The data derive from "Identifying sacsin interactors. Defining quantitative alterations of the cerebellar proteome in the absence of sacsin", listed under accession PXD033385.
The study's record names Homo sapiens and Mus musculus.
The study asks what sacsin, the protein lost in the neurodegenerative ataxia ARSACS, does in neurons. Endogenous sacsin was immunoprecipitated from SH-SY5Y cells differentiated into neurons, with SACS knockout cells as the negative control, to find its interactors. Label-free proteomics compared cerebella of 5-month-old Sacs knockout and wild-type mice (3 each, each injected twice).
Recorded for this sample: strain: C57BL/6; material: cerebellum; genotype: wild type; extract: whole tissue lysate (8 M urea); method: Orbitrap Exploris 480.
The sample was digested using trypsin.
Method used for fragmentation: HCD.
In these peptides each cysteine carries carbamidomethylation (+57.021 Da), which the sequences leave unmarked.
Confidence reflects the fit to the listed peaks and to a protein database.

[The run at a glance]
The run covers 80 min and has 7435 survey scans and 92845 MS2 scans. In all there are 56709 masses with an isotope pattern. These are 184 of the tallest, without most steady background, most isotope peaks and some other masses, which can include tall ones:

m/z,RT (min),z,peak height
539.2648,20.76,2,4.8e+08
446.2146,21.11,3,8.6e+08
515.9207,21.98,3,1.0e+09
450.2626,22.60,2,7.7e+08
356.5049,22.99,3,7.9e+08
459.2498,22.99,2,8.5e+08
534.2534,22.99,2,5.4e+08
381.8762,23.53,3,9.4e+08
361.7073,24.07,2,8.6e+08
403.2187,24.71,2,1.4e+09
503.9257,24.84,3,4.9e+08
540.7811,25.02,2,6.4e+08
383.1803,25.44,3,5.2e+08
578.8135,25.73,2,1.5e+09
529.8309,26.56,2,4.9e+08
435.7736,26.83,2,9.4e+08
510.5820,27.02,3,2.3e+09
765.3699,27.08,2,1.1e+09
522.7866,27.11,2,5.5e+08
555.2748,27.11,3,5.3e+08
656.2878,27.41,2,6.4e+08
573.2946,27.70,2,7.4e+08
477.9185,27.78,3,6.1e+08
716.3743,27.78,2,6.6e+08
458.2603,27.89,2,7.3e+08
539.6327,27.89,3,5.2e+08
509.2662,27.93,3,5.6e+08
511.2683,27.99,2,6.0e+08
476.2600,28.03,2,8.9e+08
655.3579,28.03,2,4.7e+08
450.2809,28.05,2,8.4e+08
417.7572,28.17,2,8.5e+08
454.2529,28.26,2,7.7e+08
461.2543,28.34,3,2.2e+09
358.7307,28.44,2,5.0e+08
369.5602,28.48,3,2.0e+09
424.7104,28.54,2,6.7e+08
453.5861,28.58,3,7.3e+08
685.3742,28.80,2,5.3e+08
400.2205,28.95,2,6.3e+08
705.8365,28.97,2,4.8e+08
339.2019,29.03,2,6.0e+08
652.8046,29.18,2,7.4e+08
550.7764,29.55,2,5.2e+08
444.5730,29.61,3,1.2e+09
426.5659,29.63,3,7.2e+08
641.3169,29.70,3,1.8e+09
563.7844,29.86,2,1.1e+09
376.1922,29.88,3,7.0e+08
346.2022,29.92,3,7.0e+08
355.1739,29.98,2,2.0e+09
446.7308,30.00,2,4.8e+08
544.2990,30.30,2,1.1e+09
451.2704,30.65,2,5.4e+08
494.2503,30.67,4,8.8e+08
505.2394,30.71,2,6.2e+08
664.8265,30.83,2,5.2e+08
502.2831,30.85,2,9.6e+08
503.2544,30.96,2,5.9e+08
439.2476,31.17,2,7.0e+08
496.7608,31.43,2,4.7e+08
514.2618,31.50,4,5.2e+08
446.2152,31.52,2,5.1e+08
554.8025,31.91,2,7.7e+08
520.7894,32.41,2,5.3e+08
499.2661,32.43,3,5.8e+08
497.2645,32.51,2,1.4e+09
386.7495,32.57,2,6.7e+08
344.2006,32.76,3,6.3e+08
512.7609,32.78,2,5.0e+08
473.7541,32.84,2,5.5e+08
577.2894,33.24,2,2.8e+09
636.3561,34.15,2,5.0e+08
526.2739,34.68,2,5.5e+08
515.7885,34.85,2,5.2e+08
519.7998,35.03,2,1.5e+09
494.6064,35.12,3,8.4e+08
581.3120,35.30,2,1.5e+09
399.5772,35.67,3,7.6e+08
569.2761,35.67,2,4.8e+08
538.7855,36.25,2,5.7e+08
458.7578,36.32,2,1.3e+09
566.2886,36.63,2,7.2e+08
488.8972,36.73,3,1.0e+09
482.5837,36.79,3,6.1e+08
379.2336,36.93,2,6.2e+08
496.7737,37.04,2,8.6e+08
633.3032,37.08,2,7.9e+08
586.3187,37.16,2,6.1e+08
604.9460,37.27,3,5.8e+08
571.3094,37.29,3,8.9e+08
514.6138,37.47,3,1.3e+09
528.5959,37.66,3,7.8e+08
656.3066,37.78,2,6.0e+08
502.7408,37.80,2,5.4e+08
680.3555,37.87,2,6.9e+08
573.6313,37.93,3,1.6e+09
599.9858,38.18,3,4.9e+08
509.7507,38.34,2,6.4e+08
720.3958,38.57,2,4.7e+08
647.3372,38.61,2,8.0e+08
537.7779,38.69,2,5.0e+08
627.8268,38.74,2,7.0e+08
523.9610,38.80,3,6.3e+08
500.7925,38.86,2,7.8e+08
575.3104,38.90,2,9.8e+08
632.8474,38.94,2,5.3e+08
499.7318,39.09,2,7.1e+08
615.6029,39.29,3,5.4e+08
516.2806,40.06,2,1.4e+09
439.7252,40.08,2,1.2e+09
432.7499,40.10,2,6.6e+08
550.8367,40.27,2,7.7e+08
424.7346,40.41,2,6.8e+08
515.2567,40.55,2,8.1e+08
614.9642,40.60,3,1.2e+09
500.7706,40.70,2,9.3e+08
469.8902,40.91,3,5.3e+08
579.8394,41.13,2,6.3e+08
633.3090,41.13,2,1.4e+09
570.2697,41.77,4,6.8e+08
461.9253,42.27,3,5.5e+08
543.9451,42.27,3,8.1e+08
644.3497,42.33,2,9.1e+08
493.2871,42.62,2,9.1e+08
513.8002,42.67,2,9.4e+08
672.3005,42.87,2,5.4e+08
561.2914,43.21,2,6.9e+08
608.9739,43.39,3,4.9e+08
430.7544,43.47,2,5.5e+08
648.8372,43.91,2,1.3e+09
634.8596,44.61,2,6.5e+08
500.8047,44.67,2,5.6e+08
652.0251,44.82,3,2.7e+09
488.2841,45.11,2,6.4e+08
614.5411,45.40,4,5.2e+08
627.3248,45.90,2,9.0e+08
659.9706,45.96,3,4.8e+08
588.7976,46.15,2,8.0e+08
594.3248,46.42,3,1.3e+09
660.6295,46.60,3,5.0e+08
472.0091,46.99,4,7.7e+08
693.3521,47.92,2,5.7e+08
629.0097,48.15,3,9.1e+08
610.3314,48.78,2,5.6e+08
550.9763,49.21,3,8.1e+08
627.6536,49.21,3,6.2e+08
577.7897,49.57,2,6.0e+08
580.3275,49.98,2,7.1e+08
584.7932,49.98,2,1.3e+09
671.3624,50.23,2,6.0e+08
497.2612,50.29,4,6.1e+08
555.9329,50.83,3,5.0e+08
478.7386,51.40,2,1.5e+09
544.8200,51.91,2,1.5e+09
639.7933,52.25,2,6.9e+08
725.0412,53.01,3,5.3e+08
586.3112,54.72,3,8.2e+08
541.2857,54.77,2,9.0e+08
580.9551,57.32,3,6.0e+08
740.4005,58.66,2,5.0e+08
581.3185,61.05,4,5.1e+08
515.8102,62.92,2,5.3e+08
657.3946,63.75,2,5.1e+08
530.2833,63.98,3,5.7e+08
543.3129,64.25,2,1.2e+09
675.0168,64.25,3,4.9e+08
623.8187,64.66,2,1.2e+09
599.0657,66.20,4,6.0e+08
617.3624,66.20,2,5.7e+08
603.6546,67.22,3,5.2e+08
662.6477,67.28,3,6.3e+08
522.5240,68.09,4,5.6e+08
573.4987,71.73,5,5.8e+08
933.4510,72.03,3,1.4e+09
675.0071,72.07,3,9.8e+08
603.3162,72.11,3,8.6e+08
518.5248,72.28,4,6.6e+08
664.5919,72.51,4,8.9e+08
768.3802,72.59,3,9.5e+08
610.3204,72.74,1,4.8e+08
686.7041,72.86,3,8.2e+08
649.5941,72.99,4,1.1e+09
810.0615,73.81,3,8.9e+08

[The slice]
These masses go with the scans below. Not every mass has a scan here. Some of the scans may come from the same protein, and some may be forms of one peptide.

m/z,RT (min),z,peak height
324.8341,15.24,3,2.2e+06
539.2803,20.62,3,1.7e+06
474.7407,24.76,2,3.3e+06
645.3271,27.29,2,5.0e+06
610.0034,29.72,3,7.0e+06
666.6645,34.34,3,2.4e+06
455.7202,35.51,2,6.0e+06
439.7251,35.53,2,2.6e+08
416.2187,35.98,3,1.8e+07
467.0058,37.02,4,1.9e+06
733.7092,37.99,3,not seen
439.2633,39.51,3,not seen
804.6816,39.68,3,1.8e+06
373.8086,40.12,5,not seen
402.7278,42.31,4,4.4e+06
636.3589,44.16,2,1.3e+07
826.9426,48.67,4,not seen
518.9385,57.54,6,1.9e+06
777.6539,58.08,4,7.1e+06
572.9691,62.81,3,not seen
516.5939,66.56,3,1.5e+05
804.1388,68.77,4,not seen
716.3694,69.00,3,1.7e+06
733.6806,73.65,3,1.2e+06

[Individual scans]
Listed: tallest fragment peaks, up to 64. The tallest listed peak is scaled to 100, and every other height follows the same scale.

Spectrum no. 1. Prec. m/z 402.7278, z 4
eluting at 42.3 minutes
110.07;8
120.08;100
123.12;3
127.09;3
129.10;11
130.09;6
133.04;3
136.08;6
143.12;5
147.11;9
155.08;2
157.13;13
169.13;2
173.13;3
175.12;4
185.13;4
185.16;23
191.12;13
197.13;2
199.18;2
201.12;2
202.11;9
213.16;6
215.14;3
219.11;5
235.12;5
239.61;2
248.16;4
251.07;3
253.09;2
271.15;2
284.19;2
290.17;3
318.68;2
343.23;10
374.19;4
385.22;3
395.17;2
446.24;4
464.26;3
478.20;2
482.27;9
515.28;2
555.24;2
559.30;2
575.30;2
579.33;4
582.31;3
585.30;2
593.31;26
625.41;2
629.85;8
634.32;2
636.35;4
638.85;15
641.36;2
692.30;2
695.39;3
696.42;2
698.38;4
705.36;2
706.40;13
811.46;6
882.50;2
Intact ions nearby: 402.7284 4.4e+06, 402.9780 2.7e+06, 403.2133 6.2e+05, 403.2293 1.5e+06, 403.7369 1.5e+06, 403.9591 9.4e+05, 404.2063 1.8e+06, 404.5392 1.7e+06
Interpretation: FALLRLEEGPPHTK (prob. 0.99)
Source protein: Solute carrier family 12 member 6 (Slc12a6, Q924N4)
Matched peaks:
* 120.08 = immonium F
* 638.85 = y11^2
* 191.12 = a2
* 157.13 = internal-AL-CO
* 129.10 = y1-H2O
* 482.27 = y4
* 147.11 = y1
* 110.07 = immonium H
* 629.85 = y11-H2O^2
* 130.09 = y1-NH3
* 219.11 = b2
* 235.12 = internal-PH
* 579.33 = y5
* 248.16 = y2
* 636.35 = y6
* 374.19 = y7-H2O^2
* 185.13 = internal-AL
* 127.09 = internal-GP-CO
* 695.39 = y12^2
* 385.22 = y3
* 290.17 = y5^2
* 582.31 = y10^2
* 464.26 = y4-H2O
* 155.08 = internal-GP
* 318.68 = y6^2

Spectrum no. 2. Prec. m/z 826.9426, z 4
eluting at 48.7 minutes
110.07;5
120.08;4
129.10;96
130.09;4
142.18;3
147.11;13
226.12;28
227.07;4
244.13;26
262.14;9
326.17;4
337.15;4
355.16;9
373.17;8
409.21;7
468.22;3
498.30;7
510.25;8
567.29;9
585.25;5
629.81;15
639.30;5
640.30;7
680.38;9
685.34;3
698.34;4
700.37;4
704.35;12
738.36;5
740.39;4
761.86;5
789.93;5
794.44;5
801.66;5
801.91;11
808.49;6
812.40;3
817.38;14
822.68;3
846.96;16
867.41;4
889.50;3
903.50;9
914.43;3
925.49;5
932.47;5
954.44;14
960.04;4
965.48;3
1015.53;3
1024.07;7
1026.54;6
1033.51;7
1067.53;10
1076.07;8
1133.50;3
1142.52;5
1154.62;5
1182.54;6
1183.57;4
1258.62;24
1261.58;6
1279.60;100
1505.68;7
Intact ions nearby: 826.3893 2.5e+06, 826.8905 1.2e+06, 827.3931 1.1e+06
Interpretation: VREIPQAMTKPEVVNILQPQTTMNPDRAK (prob. 0.99)
Source protein: RNA-binding protein Nova-2 (Nova2, A0A1W2P872)
Matched peaks:
* 129.10 = y1-H2O
* 1258.62 = y11
* 846.96 = b15^2
* 629.81 = y11^2
* 147.11 = y1
* 903.50 = b16^2
* 1076.07 = y19^2
* 1024.07 = b18^2
* 1033.51 = y9
* 498.30 = b4
* 1026.54 = b9
* 925.49 = b8
* 1154.62 = b10
* 789.93 = b14^2
* 932.47 = y8
* 326.17 = internal-PEV
* 130.09 = y1-NH3
* 740.39 = b13^2
* 960.04 = b17^2
* 120.08 = b2-NH3^2
* 700.37 = y6
* 822.68 = parent-NH3^4
* 685.34 = y12-NH3^2

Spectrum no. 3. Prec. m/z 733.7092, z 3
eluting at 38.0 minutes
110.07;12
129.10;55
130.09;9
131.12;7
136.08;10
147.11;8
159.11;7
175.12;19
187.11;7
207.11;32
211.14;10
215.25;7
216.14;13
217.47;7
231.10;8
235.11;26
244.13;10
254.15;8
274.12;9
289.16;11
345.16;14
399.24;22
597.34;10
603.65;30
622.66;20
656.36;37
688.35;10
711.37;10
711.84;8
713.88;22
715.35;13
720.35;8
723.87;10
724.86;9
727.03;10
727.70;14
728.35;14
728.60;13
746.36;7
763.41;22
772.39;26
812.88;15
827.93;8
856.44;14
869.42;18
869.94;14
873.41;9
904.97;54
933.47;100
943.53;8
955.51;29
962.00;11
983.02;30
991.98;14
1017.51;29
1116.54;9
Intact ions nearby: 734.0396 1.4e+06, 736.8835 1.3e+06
Interpretation: SFVGPGEVDGPGRVVQTSPSAR (prob. 0.90)
Source protein: Centrosomal protein of 170 kDa protein B (Cep170b, Q80U49)
Matched peaks:
* 933.47 = y19^2
* 904.97 = y18^2
* 656.36 = y13^2
* 207.11 = a2
* 983.02 = y20^2
* 235.11 = b2
* 763.41 = y15^2
* 713.88 = y14^2
* 622.66 = y19^3
* 175.12 = y1
* 856.44 = y17^2
* 727.70 = parent-H2O^3
* 827.93 = y16^2
* 254.15 = internal-VGP

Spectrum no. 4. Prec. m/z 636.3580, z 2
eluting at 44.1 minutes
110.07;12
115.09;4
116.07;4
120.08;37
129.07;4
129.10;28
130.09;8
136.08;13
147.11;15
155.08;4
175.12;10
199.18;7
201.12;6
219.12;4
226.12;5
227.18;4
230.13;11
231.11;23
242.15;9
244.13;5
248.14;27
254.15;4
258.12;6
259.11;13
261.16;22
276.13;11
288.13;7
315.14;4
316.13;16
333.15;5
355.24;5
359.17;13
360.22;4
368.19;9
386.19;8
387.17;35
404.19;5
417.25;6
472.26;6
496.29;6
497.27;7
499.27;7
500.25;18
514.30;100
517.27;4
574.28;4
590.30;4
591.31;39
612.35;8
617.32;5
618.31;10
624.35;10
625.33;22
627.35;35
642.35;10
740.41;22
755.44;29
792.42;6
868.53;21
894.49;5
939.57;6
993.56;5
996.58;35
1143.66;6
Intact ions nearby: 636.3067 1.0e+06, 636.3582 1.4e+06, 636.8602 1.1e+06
Interpretation: QFGALLQPGVNK (prob. 0.99)
Source protein: Potassium/sodium hyperpolarization-activated cyclic nucleotide-gated channel 2 (Hcn2, O88703)
Matched peaks:
* 514.30 = y5
* 120.08 = immonium F
* 996.58 = y10
* 387.17 = b4-NH3
* 627.35 = parent-H2O^2
* 755.44 = y7
* 129.10 = y1-H2O
* 248.14 = a2
* 625.33 = y6-NH3
* 261.16 = y2
* 740.41 = b7-H2O
* 868.53 = y8
* 500.25 = b5-NH3
* 316.13 = b3-NH3
* 147.11 = y1
* 259.11 = b2-NH3
* 276.13 = b2
* 642.35 = y6
* 242.15 = internal-LQ
* 368.19 = internal-PGVN
* 386.19 = b4-H2O
* 130.09 = y1-NH3
* 612.35 = b6-H2O
* 499.27 = b5-H2O
* 497.27 = y5-NH3
* 199.18 = internal-LL-CO
* 417.25 = y4
* 939.57 = y9
* 258.12 = b2-H2O
* 1143.66 = y11
* 993.56 = b10-H2O
* 244.13 = y2-NH3
* 355.24 = internal-LLQ
* 226.12 = internal-QP
* 333.15 = b3
* 404.19 = b4
* 894.49 = b9-H2O
* 129.07 = internal-GA
* 254.15 = internal-PGV
* 227.18 = internal-LL
* 155.08 = internal-PG
* 360.22 = y3
* 315.14 = b3-H2O

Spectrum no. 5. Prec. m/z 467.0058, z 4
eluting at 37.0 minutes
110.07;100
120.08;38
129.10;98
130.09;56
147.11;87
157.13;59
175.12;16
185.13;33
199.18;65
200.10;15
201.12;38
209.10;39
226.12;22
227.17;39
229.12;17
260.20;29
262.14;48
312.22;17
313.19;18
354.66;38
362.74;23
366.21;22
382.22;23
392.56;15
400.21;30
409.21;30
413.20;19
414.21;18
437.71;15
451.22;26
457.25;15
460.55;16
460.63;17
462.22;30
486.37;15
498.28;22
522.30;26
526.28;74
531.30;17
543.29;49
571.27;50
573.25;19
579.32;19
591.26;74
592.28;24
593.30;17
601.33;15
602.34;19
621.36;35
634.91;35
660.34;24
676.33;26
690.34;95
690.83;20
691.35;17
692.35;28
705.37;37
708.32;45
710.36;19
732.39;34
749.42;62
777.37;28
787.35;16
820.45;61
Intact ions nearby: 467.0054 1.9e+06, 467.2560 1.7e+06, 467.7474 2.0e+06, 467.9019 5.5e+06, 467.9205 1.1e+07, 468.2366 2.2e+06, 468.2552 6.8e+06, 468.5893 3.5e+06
Interpretation: ASRLDFHAQDTHLILK (prob. 0.99)
Source protein: Centrosomal protein of 170 kDa protein B (Cep170b, Q80U49)
Matched peaks:
* 110.07 = immonium H
* 129.10 = y1-H2O
* 147.11 = y1
* 130.09 = y1-NH3
* 571.27 = b10^2
* 543.29 = b5
* 120.08 = immonium F
* 260.20 = y2
* 362.74 = y6^2
* 414.21 = b7^2
* 312.22 = y5^2
* 460.55 = b12^3
* 486.37 = y4
* 392.56 = y10^3

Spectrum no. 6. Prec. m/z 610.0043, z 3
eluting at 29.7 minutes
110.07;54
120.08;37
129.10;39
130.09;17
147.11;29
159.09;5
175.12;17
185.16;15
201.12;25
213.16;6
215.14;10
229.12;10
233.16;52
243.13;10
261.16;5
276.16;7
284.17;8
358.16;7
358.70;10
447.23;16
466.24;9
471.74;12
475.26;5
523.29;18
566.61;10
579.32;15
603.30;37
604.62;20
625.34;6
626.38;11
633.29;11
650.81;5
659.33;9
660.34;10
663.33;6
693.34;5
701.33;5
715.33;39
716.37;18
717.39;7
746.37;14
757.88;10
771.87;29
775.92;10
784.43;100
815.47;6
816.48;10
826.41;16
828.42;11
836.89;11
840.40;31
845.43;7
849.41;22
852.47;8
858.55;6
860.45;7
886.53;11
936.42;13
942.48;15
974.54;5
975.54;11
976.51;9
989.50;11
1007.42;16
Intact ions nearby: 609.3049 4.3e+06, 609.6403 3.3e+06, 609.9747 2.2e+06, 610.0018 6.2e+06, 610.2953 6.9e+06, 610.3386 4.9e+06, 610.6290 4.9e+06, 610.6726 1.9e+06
Interpretation: FIPRKPFPEHLYQR (prob. 0.99)
Source protein: Dihydropyrimidinase-related protein 1 (Crmp1, P97427)
Matched peaks:
* 784.43 = y12^2
* 110.07 = immonium H
* 233.16 = a2
* 120.08 = immonium F
* 523.29 = y12^3
* 175.12 = y1
* 942.48 = y7
* 579.32 = y4
* 471.74 = y7^2
* 886.53 = b7
* 626.38 = internal-PRKPF
* 775.92 = y12-NH3^2
* 358.70 = y5^2
* 466.24 = y3
* 845.43 = y6
* 625.34 = b10^2
* 261.16 = b2

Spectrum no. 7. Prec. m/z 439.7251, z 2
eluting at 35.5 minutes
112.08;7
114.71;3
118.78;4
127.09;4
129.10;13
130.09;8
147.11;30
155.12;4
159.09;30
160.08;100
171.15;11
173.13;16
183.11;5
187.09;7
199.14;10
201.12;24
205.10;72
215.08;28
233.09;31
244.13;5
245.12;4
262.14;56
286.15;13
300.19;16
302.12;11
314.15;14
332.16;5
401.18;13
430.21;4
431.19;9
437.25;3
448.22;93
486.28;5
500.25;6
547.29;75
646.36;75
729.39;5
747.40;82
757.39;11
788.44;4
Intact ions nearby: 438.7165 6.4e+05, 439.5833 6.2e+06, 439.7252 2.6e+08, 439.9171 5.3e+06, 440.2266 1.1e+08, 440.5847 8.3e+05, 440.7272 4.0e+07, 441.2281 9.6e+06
Interpretation: MTVVWDK (prob. 0.99)
Source protein: Dihydropyrimidinase-related protein 1 (Crmp1, P97427)
Matched peaks:
* 448.22 = y3
* 747.40 = y6
* 547.29 = y4
* 646.36 = y5
* 205.10 = a2
* 262.14 = y2
* 233.09 = b2
* 147.11 = y1
* 159.09 = immonium W
* 215.08 = b2-H2O
* 201.12 = internal-TV
* 300.19 = internal-TVV
* 173.13 = internal-TV-CO
* 314.15 = b3-H2O
* 401.18 = internal-VWD
* 286.15 = internal-VW
* 129.10 = y1-H2O
* 302.12 = internal-WD
* 171.15 = internal-VV-CO
* 199.14 = internal-VV
* 431.19 = y3-NH3
* 130.09 = y1-NH3
* 500.25 = internal-VVWD
* 244.13 = y2-H2O
* 729.39 = y6-H2O
* 183.11 = internal-TV-H2O
* 332.16 = b3
* 430.21 = y3-H2O

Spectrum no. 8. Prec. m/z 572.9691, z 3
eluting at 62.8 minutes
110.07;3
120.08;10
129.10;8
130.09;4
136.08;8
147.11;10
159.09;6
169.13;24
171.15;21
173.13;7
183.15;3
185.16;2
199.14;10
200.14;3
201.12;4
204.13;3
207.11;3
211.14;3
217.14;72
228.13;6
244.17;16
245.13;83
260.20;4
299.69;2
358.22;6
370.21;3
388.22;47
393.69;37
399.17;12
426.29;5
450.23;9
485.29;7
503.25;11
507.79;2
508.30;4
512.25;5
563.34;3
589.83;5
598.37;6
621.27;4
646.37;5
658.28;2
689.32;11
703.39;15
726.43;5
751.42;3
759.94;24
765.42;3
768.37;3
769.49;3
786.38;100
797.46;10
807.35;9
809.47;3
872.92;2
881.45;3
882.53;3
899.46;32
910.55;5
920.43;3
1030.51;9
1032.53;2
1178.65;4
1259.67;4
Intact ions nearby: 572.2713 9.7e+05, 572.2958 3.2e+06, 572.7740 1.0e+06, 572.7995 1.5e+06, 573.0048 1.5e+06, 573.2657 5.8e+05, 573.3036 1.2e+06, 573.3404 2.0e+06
Interpretation: RINTLQAIWMMDPK (prob. 0.90)
Source protein: Heat shock protein 75 kDa, mitochondrial (Trap1, Q9CQN1)
Matched peaks:
* 244.17 = y2
* 147.11 = y1
* 797.46 = b7
* 807.35 = y6
* 129.10 = y1-H2O
* 485.29 = b4
* 159.09 = immonium W
* 598.37 = b5
* 726.43 = b6
* 910.55 = b8
* 130.09 = y1-NH3
* 621.27 = y5
* 920.43 = y7
* 299.69 = b5^2
Likely also present: IMLPWDPSGK (2+, m/z 572.30): y2 204.13, b2 245.13, b3 358.22, y4 388.22, y5 503.25, y6 689.32, y7 786.38, y8 899.46, y9 1030.51

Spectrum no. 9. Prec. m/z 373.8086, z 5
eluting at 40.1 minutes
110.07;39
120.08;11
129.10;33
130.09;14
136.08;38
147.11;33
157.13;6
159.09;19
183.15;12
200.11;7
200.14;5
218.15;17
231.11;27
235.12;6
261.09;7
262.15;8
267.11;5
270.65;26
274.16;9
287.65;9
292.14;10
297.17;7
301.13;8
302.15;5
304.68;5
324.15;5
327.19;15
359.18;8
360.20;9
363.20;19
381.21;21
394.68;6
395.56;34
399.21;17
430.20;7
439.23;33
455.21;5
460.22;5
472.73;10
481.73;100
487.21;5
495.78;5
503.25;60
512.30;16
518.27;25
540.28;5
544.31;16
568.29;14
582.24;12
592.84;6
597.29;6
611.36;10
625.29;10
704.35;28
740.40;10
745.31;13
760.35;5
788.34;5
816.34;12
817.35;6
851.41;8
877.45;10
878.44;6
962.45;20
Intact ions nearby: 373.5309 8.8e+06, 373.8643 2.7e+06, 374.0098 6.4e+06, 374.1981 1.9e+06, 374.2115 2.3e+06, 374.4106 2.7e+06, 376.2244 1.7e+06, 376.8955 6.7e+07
Interpretation: GPHYLLPPIHEVIHSR (prob. 0.99)
Source protein: Hyaluronan and proteoglycan link protein 2 (Hapln2, Q9ESM3)
Matched peaks:
* 110.07 = immonium H
* 136.08 = immonium Y
* 395.56 = y10^3
* 439.23 = y7^2
* 363.20 = y9^3
* 399.21 = y3
* 544.31 = y9^2
* 512.30 = y4
* 568.29 = b5
* 740.40 = y6
* 611.36 = y5
* 877.45 = y7
* 292.14 = b3
* 262.15 = y2
* 200.11 = y3^2
* 592.84 = y10^2
* 495.78 = y8^2
* 455.21 = b4

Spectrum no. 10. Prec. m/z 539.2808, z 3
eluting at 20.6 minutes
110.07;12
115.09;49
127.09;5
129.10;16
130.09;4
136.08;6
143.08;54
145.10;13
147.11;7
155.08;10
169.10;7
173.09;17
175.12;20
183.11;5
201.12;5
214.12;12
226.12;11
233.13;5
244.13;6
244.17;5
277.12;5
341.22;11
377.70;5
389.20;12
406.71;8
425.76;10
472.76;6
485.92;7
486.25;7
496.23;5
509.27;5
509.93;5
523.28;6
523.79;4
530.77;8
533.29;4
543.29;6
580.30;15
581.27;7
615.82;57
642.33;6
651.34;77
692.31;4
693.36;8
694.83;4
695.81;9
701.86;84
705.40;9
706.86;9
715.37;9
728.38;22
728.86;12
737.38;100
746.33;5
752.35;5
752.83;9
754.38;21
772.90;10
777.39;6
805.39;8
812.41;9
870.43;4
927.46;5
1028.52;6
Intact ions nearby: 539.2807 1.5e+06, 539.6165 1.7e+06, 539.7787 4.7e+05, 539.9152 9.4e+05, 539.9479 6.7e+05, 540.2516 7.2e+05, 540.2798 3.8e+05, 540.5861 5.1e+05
Interpretation: AAATAANTGPRQPFSR (prob. 0.99)
Source protein: Centrosomal protein of 170 kDa protein B (Cep170b, Q80U49)
Matched peaks:
* 737.38 = y14^2
* 701.86 = y13^2
* 651.34 = y12^2
* 615.82 = y11^2
* 143.08 = b2
* 115.09 = a2
* 728.38 = y14-H2O^2
* 175.12 = y1
* 173.09 = internal-AT
* 580.30 = y10^2
* 145.10 = internal-AT-CO
* 728.86 = y14-NH3^2
* 214.12 = b3
* 226.12 = internal-QP
* 772.90 = y15^2
* 155.08 = internal-GP
* 244.13 = internal-AAT
* 1028.52 = y9-NH3
* 472.76 = y8^2
* 523.28 = y9^2
* 127.09 = internal-GP-CO

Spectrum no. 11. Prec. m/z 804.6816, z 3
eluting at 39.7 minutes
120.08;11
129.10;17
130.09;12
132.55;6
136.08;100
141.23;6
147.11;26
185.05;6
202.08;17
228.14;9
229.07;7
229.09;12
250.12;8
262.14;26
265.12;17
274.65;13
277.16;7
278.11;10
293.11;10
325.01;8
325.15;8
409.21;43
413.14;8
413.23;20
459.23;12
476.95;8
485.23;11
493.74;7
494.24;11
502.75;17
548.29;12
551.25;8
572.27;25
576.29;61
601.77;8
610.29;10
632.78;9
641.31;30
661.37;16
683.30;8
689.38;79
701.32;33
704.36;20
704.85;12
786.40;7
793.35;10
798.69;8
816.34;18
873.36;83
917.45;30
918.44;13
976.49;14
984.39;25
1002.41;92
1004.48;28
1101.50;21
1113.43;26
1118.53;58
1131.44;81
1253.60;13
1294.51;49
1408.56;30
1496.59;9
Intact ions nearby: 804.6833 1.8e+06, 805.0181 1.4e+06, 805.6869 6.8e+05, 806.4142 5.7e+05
Interpretation: ARNAYLNNSNYEEGDEYFDK (prob. 0.99)
Source protein: Solute carrier family 12 member 6 (Slc12a6, Q924N4)
Matched peaks:
* 136.08 = immonium Y
* 1002.41 = y8
* 873.36 = y7
* 1131.44 = y9
* 689.38 = b6
* 576.29 = b5
* 1118.53 = b10
* 1294.51 = y10
* 409.21 = y3
* 701.32 = y5
* 1408.56 = y11
* 641.31 = b11^2
* 917.45 = b8
* 1004.48 = b9
* 262.14 = y2
* 147.11 = y1
* 1113.43 = y9-H2O
* 984.39 = y8-H2O
* 572.27 = y4
* 1101.50 = b10-NH3
* 413.23 = b4
* 816.34 = y6
* 265.12 = internal-YE-CO
* 202.08 = internal-NS
* 502.75 = b9^2
* 129.10 = y1-H2O
* 459.23 = b8^2
* 548.29 = a5
* 229.09 = internal-NN
* 130.09 = y1-NH3
* 494.24 = b9-NH3^2
* 120.08 = immonium F
* 278.11 = internal-NY
* 293.11 = internal-YE
* 632.78 = b11-NH3^2
* 250.12 = internal-NY-CO
* 683.30 = y5-H2O
* 798.69 = parent-H2O^3
* 551.25 = b10-NH3^2
* 277.16 = internal-YL
* 493.74 = b9-H2O^2

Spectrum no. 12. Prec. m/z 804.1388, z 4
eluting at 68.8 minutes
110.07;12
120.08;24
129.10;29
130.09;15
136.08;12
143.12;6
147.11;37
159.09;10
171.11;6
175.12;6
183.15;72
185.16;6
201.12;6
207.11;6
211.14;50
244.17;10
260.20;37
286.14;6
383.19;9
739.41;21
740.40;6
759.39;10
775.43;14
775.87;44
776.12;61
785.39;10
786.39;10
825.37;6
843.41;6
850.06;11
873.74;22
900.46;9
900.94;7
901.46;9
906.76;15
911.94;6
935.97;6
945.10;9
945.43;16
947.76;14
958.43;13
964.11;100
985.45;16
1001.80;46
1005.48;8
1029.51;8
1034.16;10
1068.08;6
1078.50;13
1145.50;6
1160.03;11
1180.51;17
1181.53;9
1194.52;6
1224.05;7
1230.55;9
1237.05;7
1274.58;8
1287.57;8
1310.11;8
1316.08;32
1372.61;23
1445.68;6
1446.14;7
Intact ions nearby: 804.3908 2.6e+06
Interpretation: LPIGDVATQYFADRDMFCAGRVPEEDLK (prob. 0.90)
Source protein: T-complex protein 1 subunit eta (Cct7, P80313)
Matched peaks:
* 964.11 = y25^3
* 183.15 = a2
* 776.12 = y27^4 13C
* 211.14 = b2
* 1001.80 = y26^3
* 775.87 = y27^4
* 147.11 = y1
* 260.20 = y2
* 129.10 = y1-H2O
* 120.08 = immonium F
* 873.74 = y22^3
* 985.45 = b26^3
* 906.76 = y23^3
* 130.09 = y1-NH3
* 1078.50 = y18^2
* 136.08 = immonium Y
* 1160.03 = y19^2
* 850.06 = y21^3
* 1034.16 = y27^3
* 945.10 = y24^3
* 383.19 = internal-PIGD
* 1310.11 = y22^2
* 1274.58 = y21^2
* 1224.05 = y20^2
* 143.12 = internal-IG-CO
* 825.37 = y14-NH3^2
* 286.14 = internal-IGD
* 1445.68 = y25^2
* 171.11 = internal-IG
* 911.94 = y15^2

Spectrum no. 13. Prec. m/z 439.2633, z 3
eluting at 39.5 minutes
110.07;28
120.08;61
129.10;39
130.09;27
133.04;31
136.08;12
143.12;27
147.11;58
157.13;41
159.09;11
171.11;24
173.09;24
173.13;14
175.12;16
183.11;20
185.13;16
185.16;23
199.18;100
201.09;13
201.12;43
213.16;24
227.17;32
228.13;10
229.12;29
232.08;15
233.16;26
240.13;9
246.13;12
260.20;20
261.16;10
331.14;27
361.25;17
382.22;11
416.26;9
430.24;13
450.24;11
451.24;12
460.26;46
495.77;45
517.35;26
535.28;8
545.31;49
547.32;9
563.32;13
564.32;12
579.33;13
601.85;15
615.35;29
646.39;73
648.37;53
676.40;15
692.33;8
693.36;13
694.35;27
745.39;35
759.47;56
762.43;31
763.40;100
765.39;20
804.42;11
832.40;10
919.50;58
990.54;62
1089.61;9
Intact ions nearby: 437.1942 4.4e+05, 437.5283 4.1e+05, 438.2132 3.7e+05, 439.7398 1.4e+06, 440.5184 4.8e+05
Interpretation: IIVACIETLRK (prob. 0.99)
Source protein: Cytoskeleton-associated protein 5 (Ckap5, A2AGT5)
Matched peaks:
* 199.18 = a2
* 646.39 = y5
* 990.54 = y8
* 919.50 = y7
* 147.11 = y1
* 759.47 = y6
* 545.31 = y9^2
* 460.26 = y7^2
* 495.77 = y8^2
* 129.10 = y1-H2O
* 227.17 = b2
* 133.04 = immonium C(cam)
* 331.14 = internal-VAC
* 130.09 = y1-NH3
* 517.35 = y4
* 601.85 = y10^2
* 1089.61 = y9

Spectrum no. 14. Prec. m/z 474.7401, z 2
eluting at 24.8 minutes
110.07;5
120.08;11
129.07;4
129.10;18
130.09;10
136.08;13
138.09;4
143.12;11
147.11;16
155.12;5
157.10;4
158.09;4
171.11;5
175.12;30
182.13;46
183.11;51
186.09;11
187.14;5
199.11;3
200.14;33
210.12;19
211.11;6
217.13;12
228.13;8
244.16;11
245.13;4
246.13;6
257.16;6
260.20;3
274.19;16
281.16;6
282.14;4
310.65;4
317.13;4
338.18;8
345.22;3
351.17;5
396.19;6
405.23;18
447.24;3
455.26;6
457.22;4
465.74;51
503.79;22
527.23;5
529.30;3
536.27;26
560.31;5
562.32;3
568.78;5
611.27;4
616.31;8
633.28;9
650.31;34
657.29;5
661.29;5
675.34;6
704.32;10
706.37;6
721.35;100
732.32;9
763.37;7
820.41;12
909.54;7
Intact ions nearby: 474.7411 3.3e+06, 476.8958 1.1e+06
Interpretation: QVANMMVR (prob. 0.99)
Source protein: Vacuolar protein sorting-associated protein 33A (Vps33a, Q9D2N9)
Matched peaks:
* 721.35 = y6
* 465.74 = parent-H2O^2
* 650.31 = y5
* 200.14 = a2
* 175.12 = y1
* 536.27 = y4
* 210.12 = b2-H2O
* 405.23 = y3
* 274.19 = y2
* 820.41 = y7
* 143.12 = internal-VA-CO
* 186.09 = internal-AN
* 704.32 = y6-NH3
* 633.28 = y5-NH3
* 228.13 = b2
* 396.19 = b4-NH3
* 281.16 = b3-H2O
* 257.16 = y2-NH3
* 211.11 = b2-NH3
* 527.23 = b5-NH3
* 171.11 = internal-VA
* 657.29 = b6-H2O
* 158.09 = y1-NH3
* 317.13 = internal-ANM
* 282.14 = b3-NH3

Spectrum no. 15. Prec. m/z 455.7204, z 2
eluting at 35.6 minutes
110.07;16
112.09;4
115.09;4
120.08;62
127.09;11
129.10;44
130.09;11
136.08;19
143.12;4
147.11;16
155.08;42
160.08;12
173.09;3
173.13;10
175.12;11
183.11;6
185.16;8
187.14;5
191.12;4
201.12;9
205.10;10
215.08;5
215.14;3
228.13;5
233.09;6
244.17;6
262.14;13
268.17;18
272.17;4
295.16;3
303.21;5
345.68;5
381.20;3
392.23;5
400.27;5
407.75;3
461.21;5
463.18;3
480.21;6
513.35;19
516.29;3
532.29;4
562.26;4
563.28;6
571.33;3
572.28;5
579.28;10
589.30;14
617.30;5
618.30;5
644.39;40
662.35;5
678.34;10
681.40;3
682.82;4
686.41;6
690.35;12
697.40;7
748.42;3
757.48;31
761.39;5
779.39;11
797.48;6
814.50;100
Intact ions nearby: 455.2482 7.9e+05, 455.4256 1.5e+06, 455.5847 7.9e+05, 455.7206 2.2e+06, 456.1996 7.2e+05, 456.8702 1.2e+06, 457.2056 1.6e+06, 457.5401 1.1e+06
Relative to scan 7, the neutral mass is about 31.99 Da heavier. The peaks in common include that scan's b2, y1 and y2. Shifted by that mass: that scan's y3 to 480.21, y4 to 579.28, y5 to 678.34, y6 to 779.39.
Interpretation: MTVVW[Dioxidation]DK (prob. 0.90)
Source protein: Dihydropyrimidinase-related protein 1 (Crmp1, P97427)
Matched peaks:
* 129.10 = y1-H2O
* 147.11 = y1
* 262.14 = y2
* 779.39 = y6
* 130.09 = y1-NH3
* 678.34 = y5
* 579.28 = y4
* 205.10 = a2
* 480.21 = y3
* 233.09 = b2
* 215.08 = b2-H2O
* 463.18 = y3-NH3

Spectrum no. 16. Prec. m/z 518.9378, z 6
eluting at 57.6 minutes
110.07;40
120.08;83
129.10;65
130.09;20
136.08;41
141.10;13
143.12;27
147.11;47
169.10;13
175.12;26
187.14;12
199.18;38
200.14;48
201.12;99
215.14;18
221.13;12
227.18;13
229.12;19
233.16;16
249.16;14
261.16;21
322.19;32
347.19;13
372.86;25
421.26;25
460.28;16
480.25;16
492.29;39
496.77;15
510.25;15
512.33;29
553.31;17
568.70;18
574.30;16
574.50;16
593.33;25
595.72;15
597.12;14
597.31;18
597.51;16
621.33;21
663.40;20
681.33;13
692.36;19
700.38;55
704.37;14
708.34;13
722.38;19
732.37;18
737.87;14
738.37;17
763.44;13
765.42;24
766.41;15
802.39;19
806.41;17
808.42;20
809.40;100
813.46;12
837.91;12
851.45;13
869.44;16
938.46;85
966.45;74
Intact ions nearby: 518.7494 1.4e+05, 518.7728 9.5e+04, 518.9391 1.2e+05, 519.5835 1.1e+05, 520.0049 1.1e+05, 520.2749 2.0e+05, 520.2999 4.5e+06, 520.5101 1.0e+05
Interpretation: RILEMGITGPEGHALSRPEELEAEAVFR with an M+1 precursor (prob. 0.90)
Source protein: Dihydropyrimidinase-related protein 1 (Crmp1, P97427)
Matched peaks:
* 120.08 = immonium F
* 700.38 = b6
* 110.07 = immonium H
* 492.29 = y4
* 322.19 = y2
* 512.33 = b4
* 175.12 = y1
* 421.26 = y3
* 621.33 = y5
* 813.46 = b7

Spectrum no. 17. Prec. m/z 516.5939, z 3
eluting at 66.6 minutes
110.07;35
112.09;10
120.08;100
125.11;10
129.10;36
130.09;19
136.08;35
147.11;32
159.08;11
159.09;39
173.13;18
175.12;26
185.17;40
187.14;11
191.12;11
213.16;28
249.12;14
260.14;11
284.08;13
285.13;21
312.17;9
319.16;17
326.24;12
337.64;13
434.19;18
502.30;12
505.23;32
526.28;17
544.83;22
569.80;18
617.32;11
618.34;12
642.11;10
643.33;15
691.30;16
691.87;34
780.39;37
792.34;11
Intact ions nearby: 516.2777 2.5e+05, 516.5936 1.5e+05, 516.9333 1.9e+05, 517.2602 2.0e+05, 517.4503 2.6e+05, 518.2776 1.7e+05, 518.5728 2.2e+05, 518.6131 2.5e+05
Interpretation: IVLVAMETWADGDK (prob. 0.90)
Source protein: Disintegrin and metalloproteinase domain-containing protein 11 (Adam11, Q9R1V4)
Matched peaks:
* 185.17 = a2
* 159.09 = immonium W
* 129.10 = y1-H2O
* 147.11 = y1
* 505.23 = y5
* 213.16 = b2
* 130.09 = y1-NH3
* 434.19 = y4
* 319.16 = y3
* 691.30 = y6
* 337.64 = y6-NH3^2
* 326.24 = b3

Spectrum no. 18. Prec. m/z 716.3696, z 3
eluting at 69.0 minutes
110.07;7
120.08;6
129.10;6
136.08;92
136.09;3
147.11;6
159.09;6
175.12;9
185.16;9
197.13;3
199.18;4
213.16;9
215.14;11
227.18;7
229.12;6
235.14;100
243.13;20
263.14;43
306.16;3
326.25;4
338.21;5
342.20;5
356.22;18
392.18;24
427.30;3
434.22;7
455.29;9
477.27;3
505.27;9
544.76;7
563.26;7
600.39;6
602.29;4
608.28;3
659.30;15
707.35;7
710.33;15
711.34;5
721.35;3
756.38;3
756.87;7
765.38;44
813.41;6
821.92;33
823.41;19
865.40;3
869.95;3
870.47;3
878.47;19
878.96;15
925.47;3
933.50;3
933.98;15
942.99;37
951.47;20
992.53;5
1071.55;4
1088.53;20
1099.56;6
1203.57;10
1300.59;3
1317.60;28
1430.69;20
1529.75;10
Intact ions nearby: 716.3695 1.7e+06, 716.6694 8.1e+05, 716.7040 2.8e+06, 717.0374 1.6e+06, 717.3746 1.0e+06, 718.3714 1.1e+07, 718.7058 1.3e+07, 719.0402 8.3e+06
Interpretation: YVELIVINDHQLFEQMR (prob. 0.99)
Source protein: Disintegrin and metalloproteinase domain-containing protein 11 (Adam11, Q9R1V4)
Matched peaks:
* 235.14 = a2
* 136.08 = immonium Y
* 765.38 = y12^2
* 263.14 = b2
* 942.99 = y15^2
* 821.92 = y13^2
* 1317.60 = y10
* 392.18 = b3
* 243.13 = internal-EL
* 951.47 = y7
* 1430.69 = y11
* 1088.53 = y8
* 823.41 = y6
* 878.47 = y14^2
* 356.22 = internal-ELI
* 659.30 = y10^2
* 933.98 = y15-H2O^2
* 710.33 = y5
* 215.14 = internal-EL-CO
* 1203.57 = y9
* 1529.75 = y12
* 505.27 = b4
* 213.16 = internal-IV
* 175.12 = y1
* 455.29 = internal-VELI
* 185.16 = internal-IV-CO
* 544.76 = y8^2
* 434.22 = y3
* 110.07 = immonium H
* 756.87 = y12-NH3^2
* 227.18 = internal-LI
* 563.26 = y4
* 120.08 = immonium F
* 813.41 = y13-NH3^2
* 229.12 = internal-VE
* 342.20 = internal-VEL
* 338.21 = internal-ELI-H2O
* 992.53 = y16^2
* 326.25 = internal-LIV
* 199.18 = internal-LI-CO
* 602.29 = y9^2
* 477.27 = a4
* 1300.59 = y10-NH3
* 869.95 = y14-NH3^2
* 756.38 = y12-H2O^2
* 306.16 = y2

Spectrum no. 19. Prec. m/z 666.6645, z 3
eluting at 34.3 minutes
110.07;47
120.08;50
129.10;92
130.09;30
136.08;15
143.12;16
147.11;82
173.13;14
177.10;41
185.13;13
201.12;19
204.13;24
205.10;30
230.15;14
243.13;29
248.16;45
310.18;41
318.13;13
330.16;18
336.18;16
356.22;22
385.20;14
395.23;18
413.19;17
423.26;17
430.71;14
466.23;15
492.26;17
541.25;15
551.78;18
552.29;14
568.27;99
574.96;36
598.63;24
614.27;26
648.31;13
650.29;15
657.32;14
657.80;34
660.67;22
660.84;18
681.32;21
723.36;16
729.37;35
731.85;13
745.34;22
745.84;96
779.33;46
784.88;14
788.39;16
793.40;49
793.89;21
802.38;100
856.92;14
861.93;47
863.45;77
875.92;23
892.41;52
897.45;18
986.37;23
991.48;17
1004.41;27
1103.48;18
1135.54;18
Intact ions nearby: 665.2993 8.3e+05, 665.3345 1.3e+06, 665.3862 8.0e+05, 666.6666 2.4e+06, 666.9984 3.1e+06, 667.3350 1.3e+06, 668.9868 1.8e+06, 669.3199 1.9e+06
Interpretation: GFAHQHSRVDPEELFTK (prob. 0.99)
Source protein: Serine/threonine-protein kinase 25 (Stk25, Q9Z2W1)
Matched peaks:
* 802.38 = b14^2
* 568.27 = b10^2
* 745.84 = b13^2
* 129.10 = y1-H2O
* 147.11 = y1
* 863.45 = y7
* 120.08 = immonium F
* 793.40 = y13^2
* 861.93 = y14^2
* 110.07 = immonium H
* 248.16 = y2
* 177.10 = a2
* 310.18 = y5-H2O^2
* 574.96 = y14^3
* 729.37 = y12^2
* 205.10 = b2
* 130.09 = y1-NH3
* 243.13 = internal-EL
* 598.63 = y15^3
* 875.92 = b15^2
* 660.67 = parent-H2O^3
* 681.32 = b12^2
* 395.23 = y3
* 660.84 = y11^2
* 1135.54 = b10
* 897.45 = y15^2
* 413.19 = b4
* 541.25 = b5
* 385.20 = a4
* 230.15 = y2-H2O
* 784.88 = y13-NH3^2

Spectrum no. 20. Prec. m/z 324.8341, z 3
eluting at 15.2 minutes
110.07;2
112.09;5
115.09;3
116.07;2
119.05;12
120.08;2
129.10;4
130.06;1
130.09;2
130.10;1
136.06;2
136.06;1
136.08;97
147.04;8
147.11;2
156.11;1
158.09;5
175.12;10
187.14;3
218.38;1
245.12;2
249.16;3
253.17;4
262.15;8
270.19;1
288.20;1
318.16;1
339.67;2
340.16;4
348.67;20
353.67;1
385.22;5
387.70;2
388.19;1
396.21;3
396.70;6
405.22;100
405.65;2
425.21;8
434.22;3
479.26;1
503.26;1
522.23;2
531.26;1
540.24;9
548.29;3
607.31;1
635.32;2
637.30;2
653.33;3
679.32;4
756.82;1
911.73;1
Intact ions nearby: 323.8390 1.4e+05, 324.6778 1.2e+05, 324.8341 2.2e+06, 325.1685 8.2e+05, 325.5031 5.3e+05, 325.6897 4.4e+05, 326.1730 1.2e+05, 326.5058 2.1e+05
Interpretation: YLRDYSR (prob. 0.99)
Source protein: T-complex protein 1 subunit eta (Cct7, P80313)
Matched peaks:
* 405.22 = y6^2
* 136.08 = immonium Y
* 348.67 = y5^2
* 175.12 = y1
* 540.24 = y4
* 262.15 = y2
* 425.21 = y3
* 396.70 = y6-NH3^2
* 112.09 = immonium R-NH3
* 158.09 = y1-NH3
* 385.22 = internal-LRD
* 340.16 = y5-NH3^2
* 679.32 = y5-NH3
* 396.21 = y6-H2O^2
* 249.16 = a2
* 245.12 = y2-NH3
* 339.67 = y5-H2O^2
* 522.23 = y4-H2O
* 531.26 = b4-NH3
* 270.19 = internal-LR

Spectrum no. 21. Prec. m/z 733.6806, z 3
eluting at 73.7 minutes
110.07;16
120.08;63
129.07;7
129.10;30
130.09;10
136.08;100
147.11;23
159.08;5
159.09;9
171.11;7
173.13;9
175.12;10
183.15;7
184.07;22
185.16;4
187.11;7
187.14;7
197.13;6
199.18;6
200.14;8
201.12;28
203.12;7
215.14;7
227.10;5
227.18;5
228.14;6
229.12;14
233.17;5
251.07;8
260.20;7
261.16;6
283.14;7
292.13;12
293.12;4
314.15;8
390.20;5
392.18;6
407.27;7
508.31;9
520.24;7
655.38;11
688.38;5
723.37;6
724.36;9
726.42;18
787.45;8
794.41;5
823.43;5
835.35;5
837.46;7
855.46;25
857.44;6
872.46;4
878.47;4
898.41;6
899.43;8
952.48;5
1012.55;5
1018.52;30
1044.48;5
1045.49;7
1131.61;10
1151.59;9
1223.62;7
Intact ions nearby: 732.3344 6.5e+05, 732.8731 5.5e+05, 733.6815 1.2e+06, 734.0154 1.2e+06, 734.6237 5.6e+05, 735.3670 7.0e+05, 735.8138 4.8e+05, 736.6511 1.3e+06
Interpretation: DLYQMSDSQLYEAFTFLK (prob. 0.99)
Source protein: Dihydropyrimidinase-related protein 1 (Crmp1, P97427)
Matched peaks:
* 136.08 = immonium Y
* 120.08 = immonium F
* 129.10 = y1-H2O
* 1018.52 = y8
* 201.12 = a2
* 855.46 = y7
* 147.11 = y1
* 726.42 = y6
* 229.12 = b2
* 292.13 = internal-YQ
* 655.38 = y5
* 1131.61 = y9
* 130.09 = y1-NH3
* 508.31 = y4
* 520.24 = b4
* 407.27 = y3
* 260.20 = y2
* 392.18 = b3
* 261.16 = internal-FL
* 233.17 = internal-FL-CO
* 293.12 = internal-YE

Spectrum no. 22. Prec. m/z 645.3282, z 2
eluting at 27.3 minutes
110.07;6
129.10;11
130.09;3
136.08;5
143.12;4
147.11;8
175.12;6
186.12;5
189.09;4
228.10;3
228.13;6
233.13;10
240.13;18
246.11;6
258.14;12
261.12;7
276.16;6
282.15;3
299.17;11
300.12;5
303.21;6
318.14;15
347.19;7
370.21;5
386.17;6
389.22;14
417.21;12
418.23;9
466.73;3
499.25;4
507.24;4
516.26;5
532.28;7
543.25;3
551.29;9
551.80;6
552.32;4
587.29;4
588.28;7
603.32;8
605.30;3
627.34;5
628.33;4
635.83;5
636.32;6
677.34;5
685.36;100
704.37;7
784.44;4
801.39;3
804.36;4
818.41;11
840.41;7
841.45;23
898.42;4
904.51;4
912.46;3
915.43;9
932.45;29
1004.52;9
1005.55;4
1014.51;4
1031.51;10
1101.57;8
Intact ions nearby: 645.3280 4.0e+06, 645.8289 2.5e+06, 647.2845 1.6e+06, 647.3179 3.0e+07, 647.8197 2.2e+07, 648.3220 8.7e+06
Interpretation: TSPYGVPGSPATR (prob. 0.99)
Source protein: Potassium/sodium hyperpolarization-activated cyclic nucleotide-gated channel 2 (Hcn2, O88703)
Matched peaks:
* 685.36 = y7
* 841.45 = y9
* 318.14 = internal-PYG
* 258.14 = a3
* 417.21 = internal-PYGV
* 1004.52 = y10
* 551.29 = y11^2
* 1101.57 = y11
* 175.12 = y1
* 636.32 = parent-H2O^2
* 136.08 = immonium Y
* 189.09 = b2
* 587.29 = b6-H2O

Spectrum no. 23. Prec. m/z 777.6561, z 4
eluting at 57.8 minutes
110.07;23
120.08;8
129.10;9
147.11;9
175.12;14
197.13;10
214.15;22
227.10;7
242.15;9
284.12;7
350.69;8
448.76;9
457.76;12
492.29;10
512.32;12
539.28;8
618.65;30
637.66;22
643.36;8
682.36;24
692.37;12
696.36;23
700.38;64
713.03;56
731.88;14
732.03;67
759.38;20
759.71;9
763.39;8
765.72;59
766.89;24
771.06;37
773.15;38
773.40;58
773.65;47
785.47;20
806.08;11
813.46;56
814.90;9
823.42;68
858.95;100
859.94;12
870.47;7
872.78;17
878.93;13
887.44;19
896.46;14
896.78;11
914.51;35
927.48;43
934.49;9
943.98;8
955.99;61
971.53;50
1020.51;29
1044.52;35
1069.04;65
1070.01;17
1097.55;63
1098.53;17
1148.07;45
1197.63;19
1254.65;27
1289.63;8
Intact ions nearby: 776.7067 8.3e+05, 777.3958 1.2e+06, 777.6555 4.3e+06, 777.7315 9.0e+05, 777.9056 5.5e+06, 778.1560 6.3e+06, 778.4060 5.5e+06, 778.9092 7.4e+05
Interpretation: RILEMGITGPEGHALSRPEELEAEAVFR (prob. 0.99)
Source protein: Dihydropyrimidinase-related protein 1 (Crmp1, P97427)
Matched peaks:
* 858.95 = y15^2
* 823.42 = y14^2
* 732.03 = y20^3
* 1069.04 = y19^2
* 700.38 = b6
* 1097.55 = y20^2
* 955.99 = y17^2
* 765.72 = y21^3
* 773.40 = parent-NH3^4
* 713.03 = y19^3
* 813.46 = b7
* 971.53 = b9
* 773.65 = parent-NH3^4 13C
* 1148.07 = y21^2
* 927.48 = y16^2
* 773.15 = parent-H2O^4
* 914.51 = b8
* 618.65 = y16^3
* 1020.51 = y18^2
* 1254.65 = b12
* 766.89 = y13^2
* 682.36 = b19^3
* 110.07 = immonium H
* 696.36 = b13^2
* 637.66 = y17^3
* 785.47 = a7
* 1197.63 = b11
* 872.78 = b24^3
* 731.88 = b14^2
* 175.12 = y1
* 457.76 = b8^2
* 692.37 = y6
* 512.32 = b4
* 806.08 = b22^3
* 492.29 = y4
* 934.49 = y8
* 448.76 = b8-H2O^2
* 1289.63 = y11
* 350.69 = b6^2
* 120.08 = immonium F
* 643.36 = b5
* 284.12 = internal-GPE
* 227.10 = internal-PE

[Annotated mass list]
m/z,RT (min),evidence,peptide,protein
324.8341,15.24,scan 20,YLRDYSR,Cct7
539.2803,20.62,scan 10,AAATAANTGPRQPFSR,Cep170b
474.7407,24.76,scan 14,QVANMMVR,Vps33a
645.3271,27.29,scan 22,TSPYGVPGSPATR,Hcn2
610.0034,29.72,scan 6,FIPRKPFPEHLYQR,Crmp1
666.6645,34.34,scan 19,GFAHQHSRVDPEELFTK,Stk25
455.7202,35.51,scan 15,MTVVW[Dioxidation]DK,Crmp1
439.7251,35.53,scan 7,MTVVWDK,Crmp1
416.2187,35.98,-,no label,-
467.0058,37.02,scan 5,ASRLDFHAQDTHLILK,Cep170b
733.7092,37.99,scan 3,SFVGPGEVDGPGRVVQTSPSAR,Cep170b
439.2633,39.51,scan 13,IIVACIETLRK,Ckap5
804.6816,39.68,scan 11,ARNAYLNNSNYEEGDEYFDK,Slc12a6
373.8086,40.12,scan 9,GPHYLLPPIHEVIHSR,Hapln2
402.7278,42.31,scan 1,FALLRLEEGPPHTK,Slc12a6
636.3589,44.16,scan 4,QFGALLQPGVNK,Hcn2
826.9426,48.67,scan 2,VREIPQAMTKPEVVNILQPQTTMNPDRAK,Nova2
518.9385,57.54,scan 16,RILEMGITGPEGHALSRPEELEAEAVFR with an M+1 precursor,Crmp1
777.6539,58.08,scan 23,RILEMGITGPEGHALSRPEELEAEAVFR,Crmp1
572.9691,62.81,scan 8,RINTLQAIWMMDPK,Trap1
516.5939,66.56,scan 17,IVLVAMETWADGDK,Adam11
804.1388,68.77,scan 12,LPIGDVATQYFADRDMFCAGRVPEEDLK,Cct7
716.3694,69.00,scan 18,YVELIVINDHQLFEQMR,Adam11
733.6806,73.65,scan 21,DLYQMSDSQLYEAFTFLK,Crmp1

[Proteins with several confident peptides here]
- Scans 1 and 11: 2 peptides of Solute carrier family 12 member 6 (Slc12a6, Q924N4). These scans cover residues 112-131 and 740-753 of its 1150 residues.
- Scans 3, 5 and 10: 3 peptides of Centrosomal protein of 170 kDa protein B (Cep170b, Q80U49). These scans cover residues 802-823, 894-909 and 1208-1223 of its 1574 residues.
- Scans 4 and 22: 2 peptides of Potassium/sodium hyperpolarization-activated cyclic nucleotide-gated channel 2 (Hcn2, O88703). These scans cover residues 139-150 and 763-775 of its 863 residues.
- Scans 6, 7, 15, 16, 21 and 23: 4 peptides of Dihydropyrimidinase-related protein 1 (Crmp1, P97427). These scans cover residues 172-189, 211-238, 362-368 and 468-481 of its 572 residues.
- Scans 12 and 20: 2 peptides of T-complex protein 1 subunit eta (Cct7, P80313). These scans cover residues 293-320 and 419-425 of its 544 residues.
- Scans 17 and 18: 2 peptides of Disintegrin and metalloproteinase domain-containing protein 11 (Adam11, Q9R1V4). These scans cover residues 244-260 and 289-302 of its 773 residues.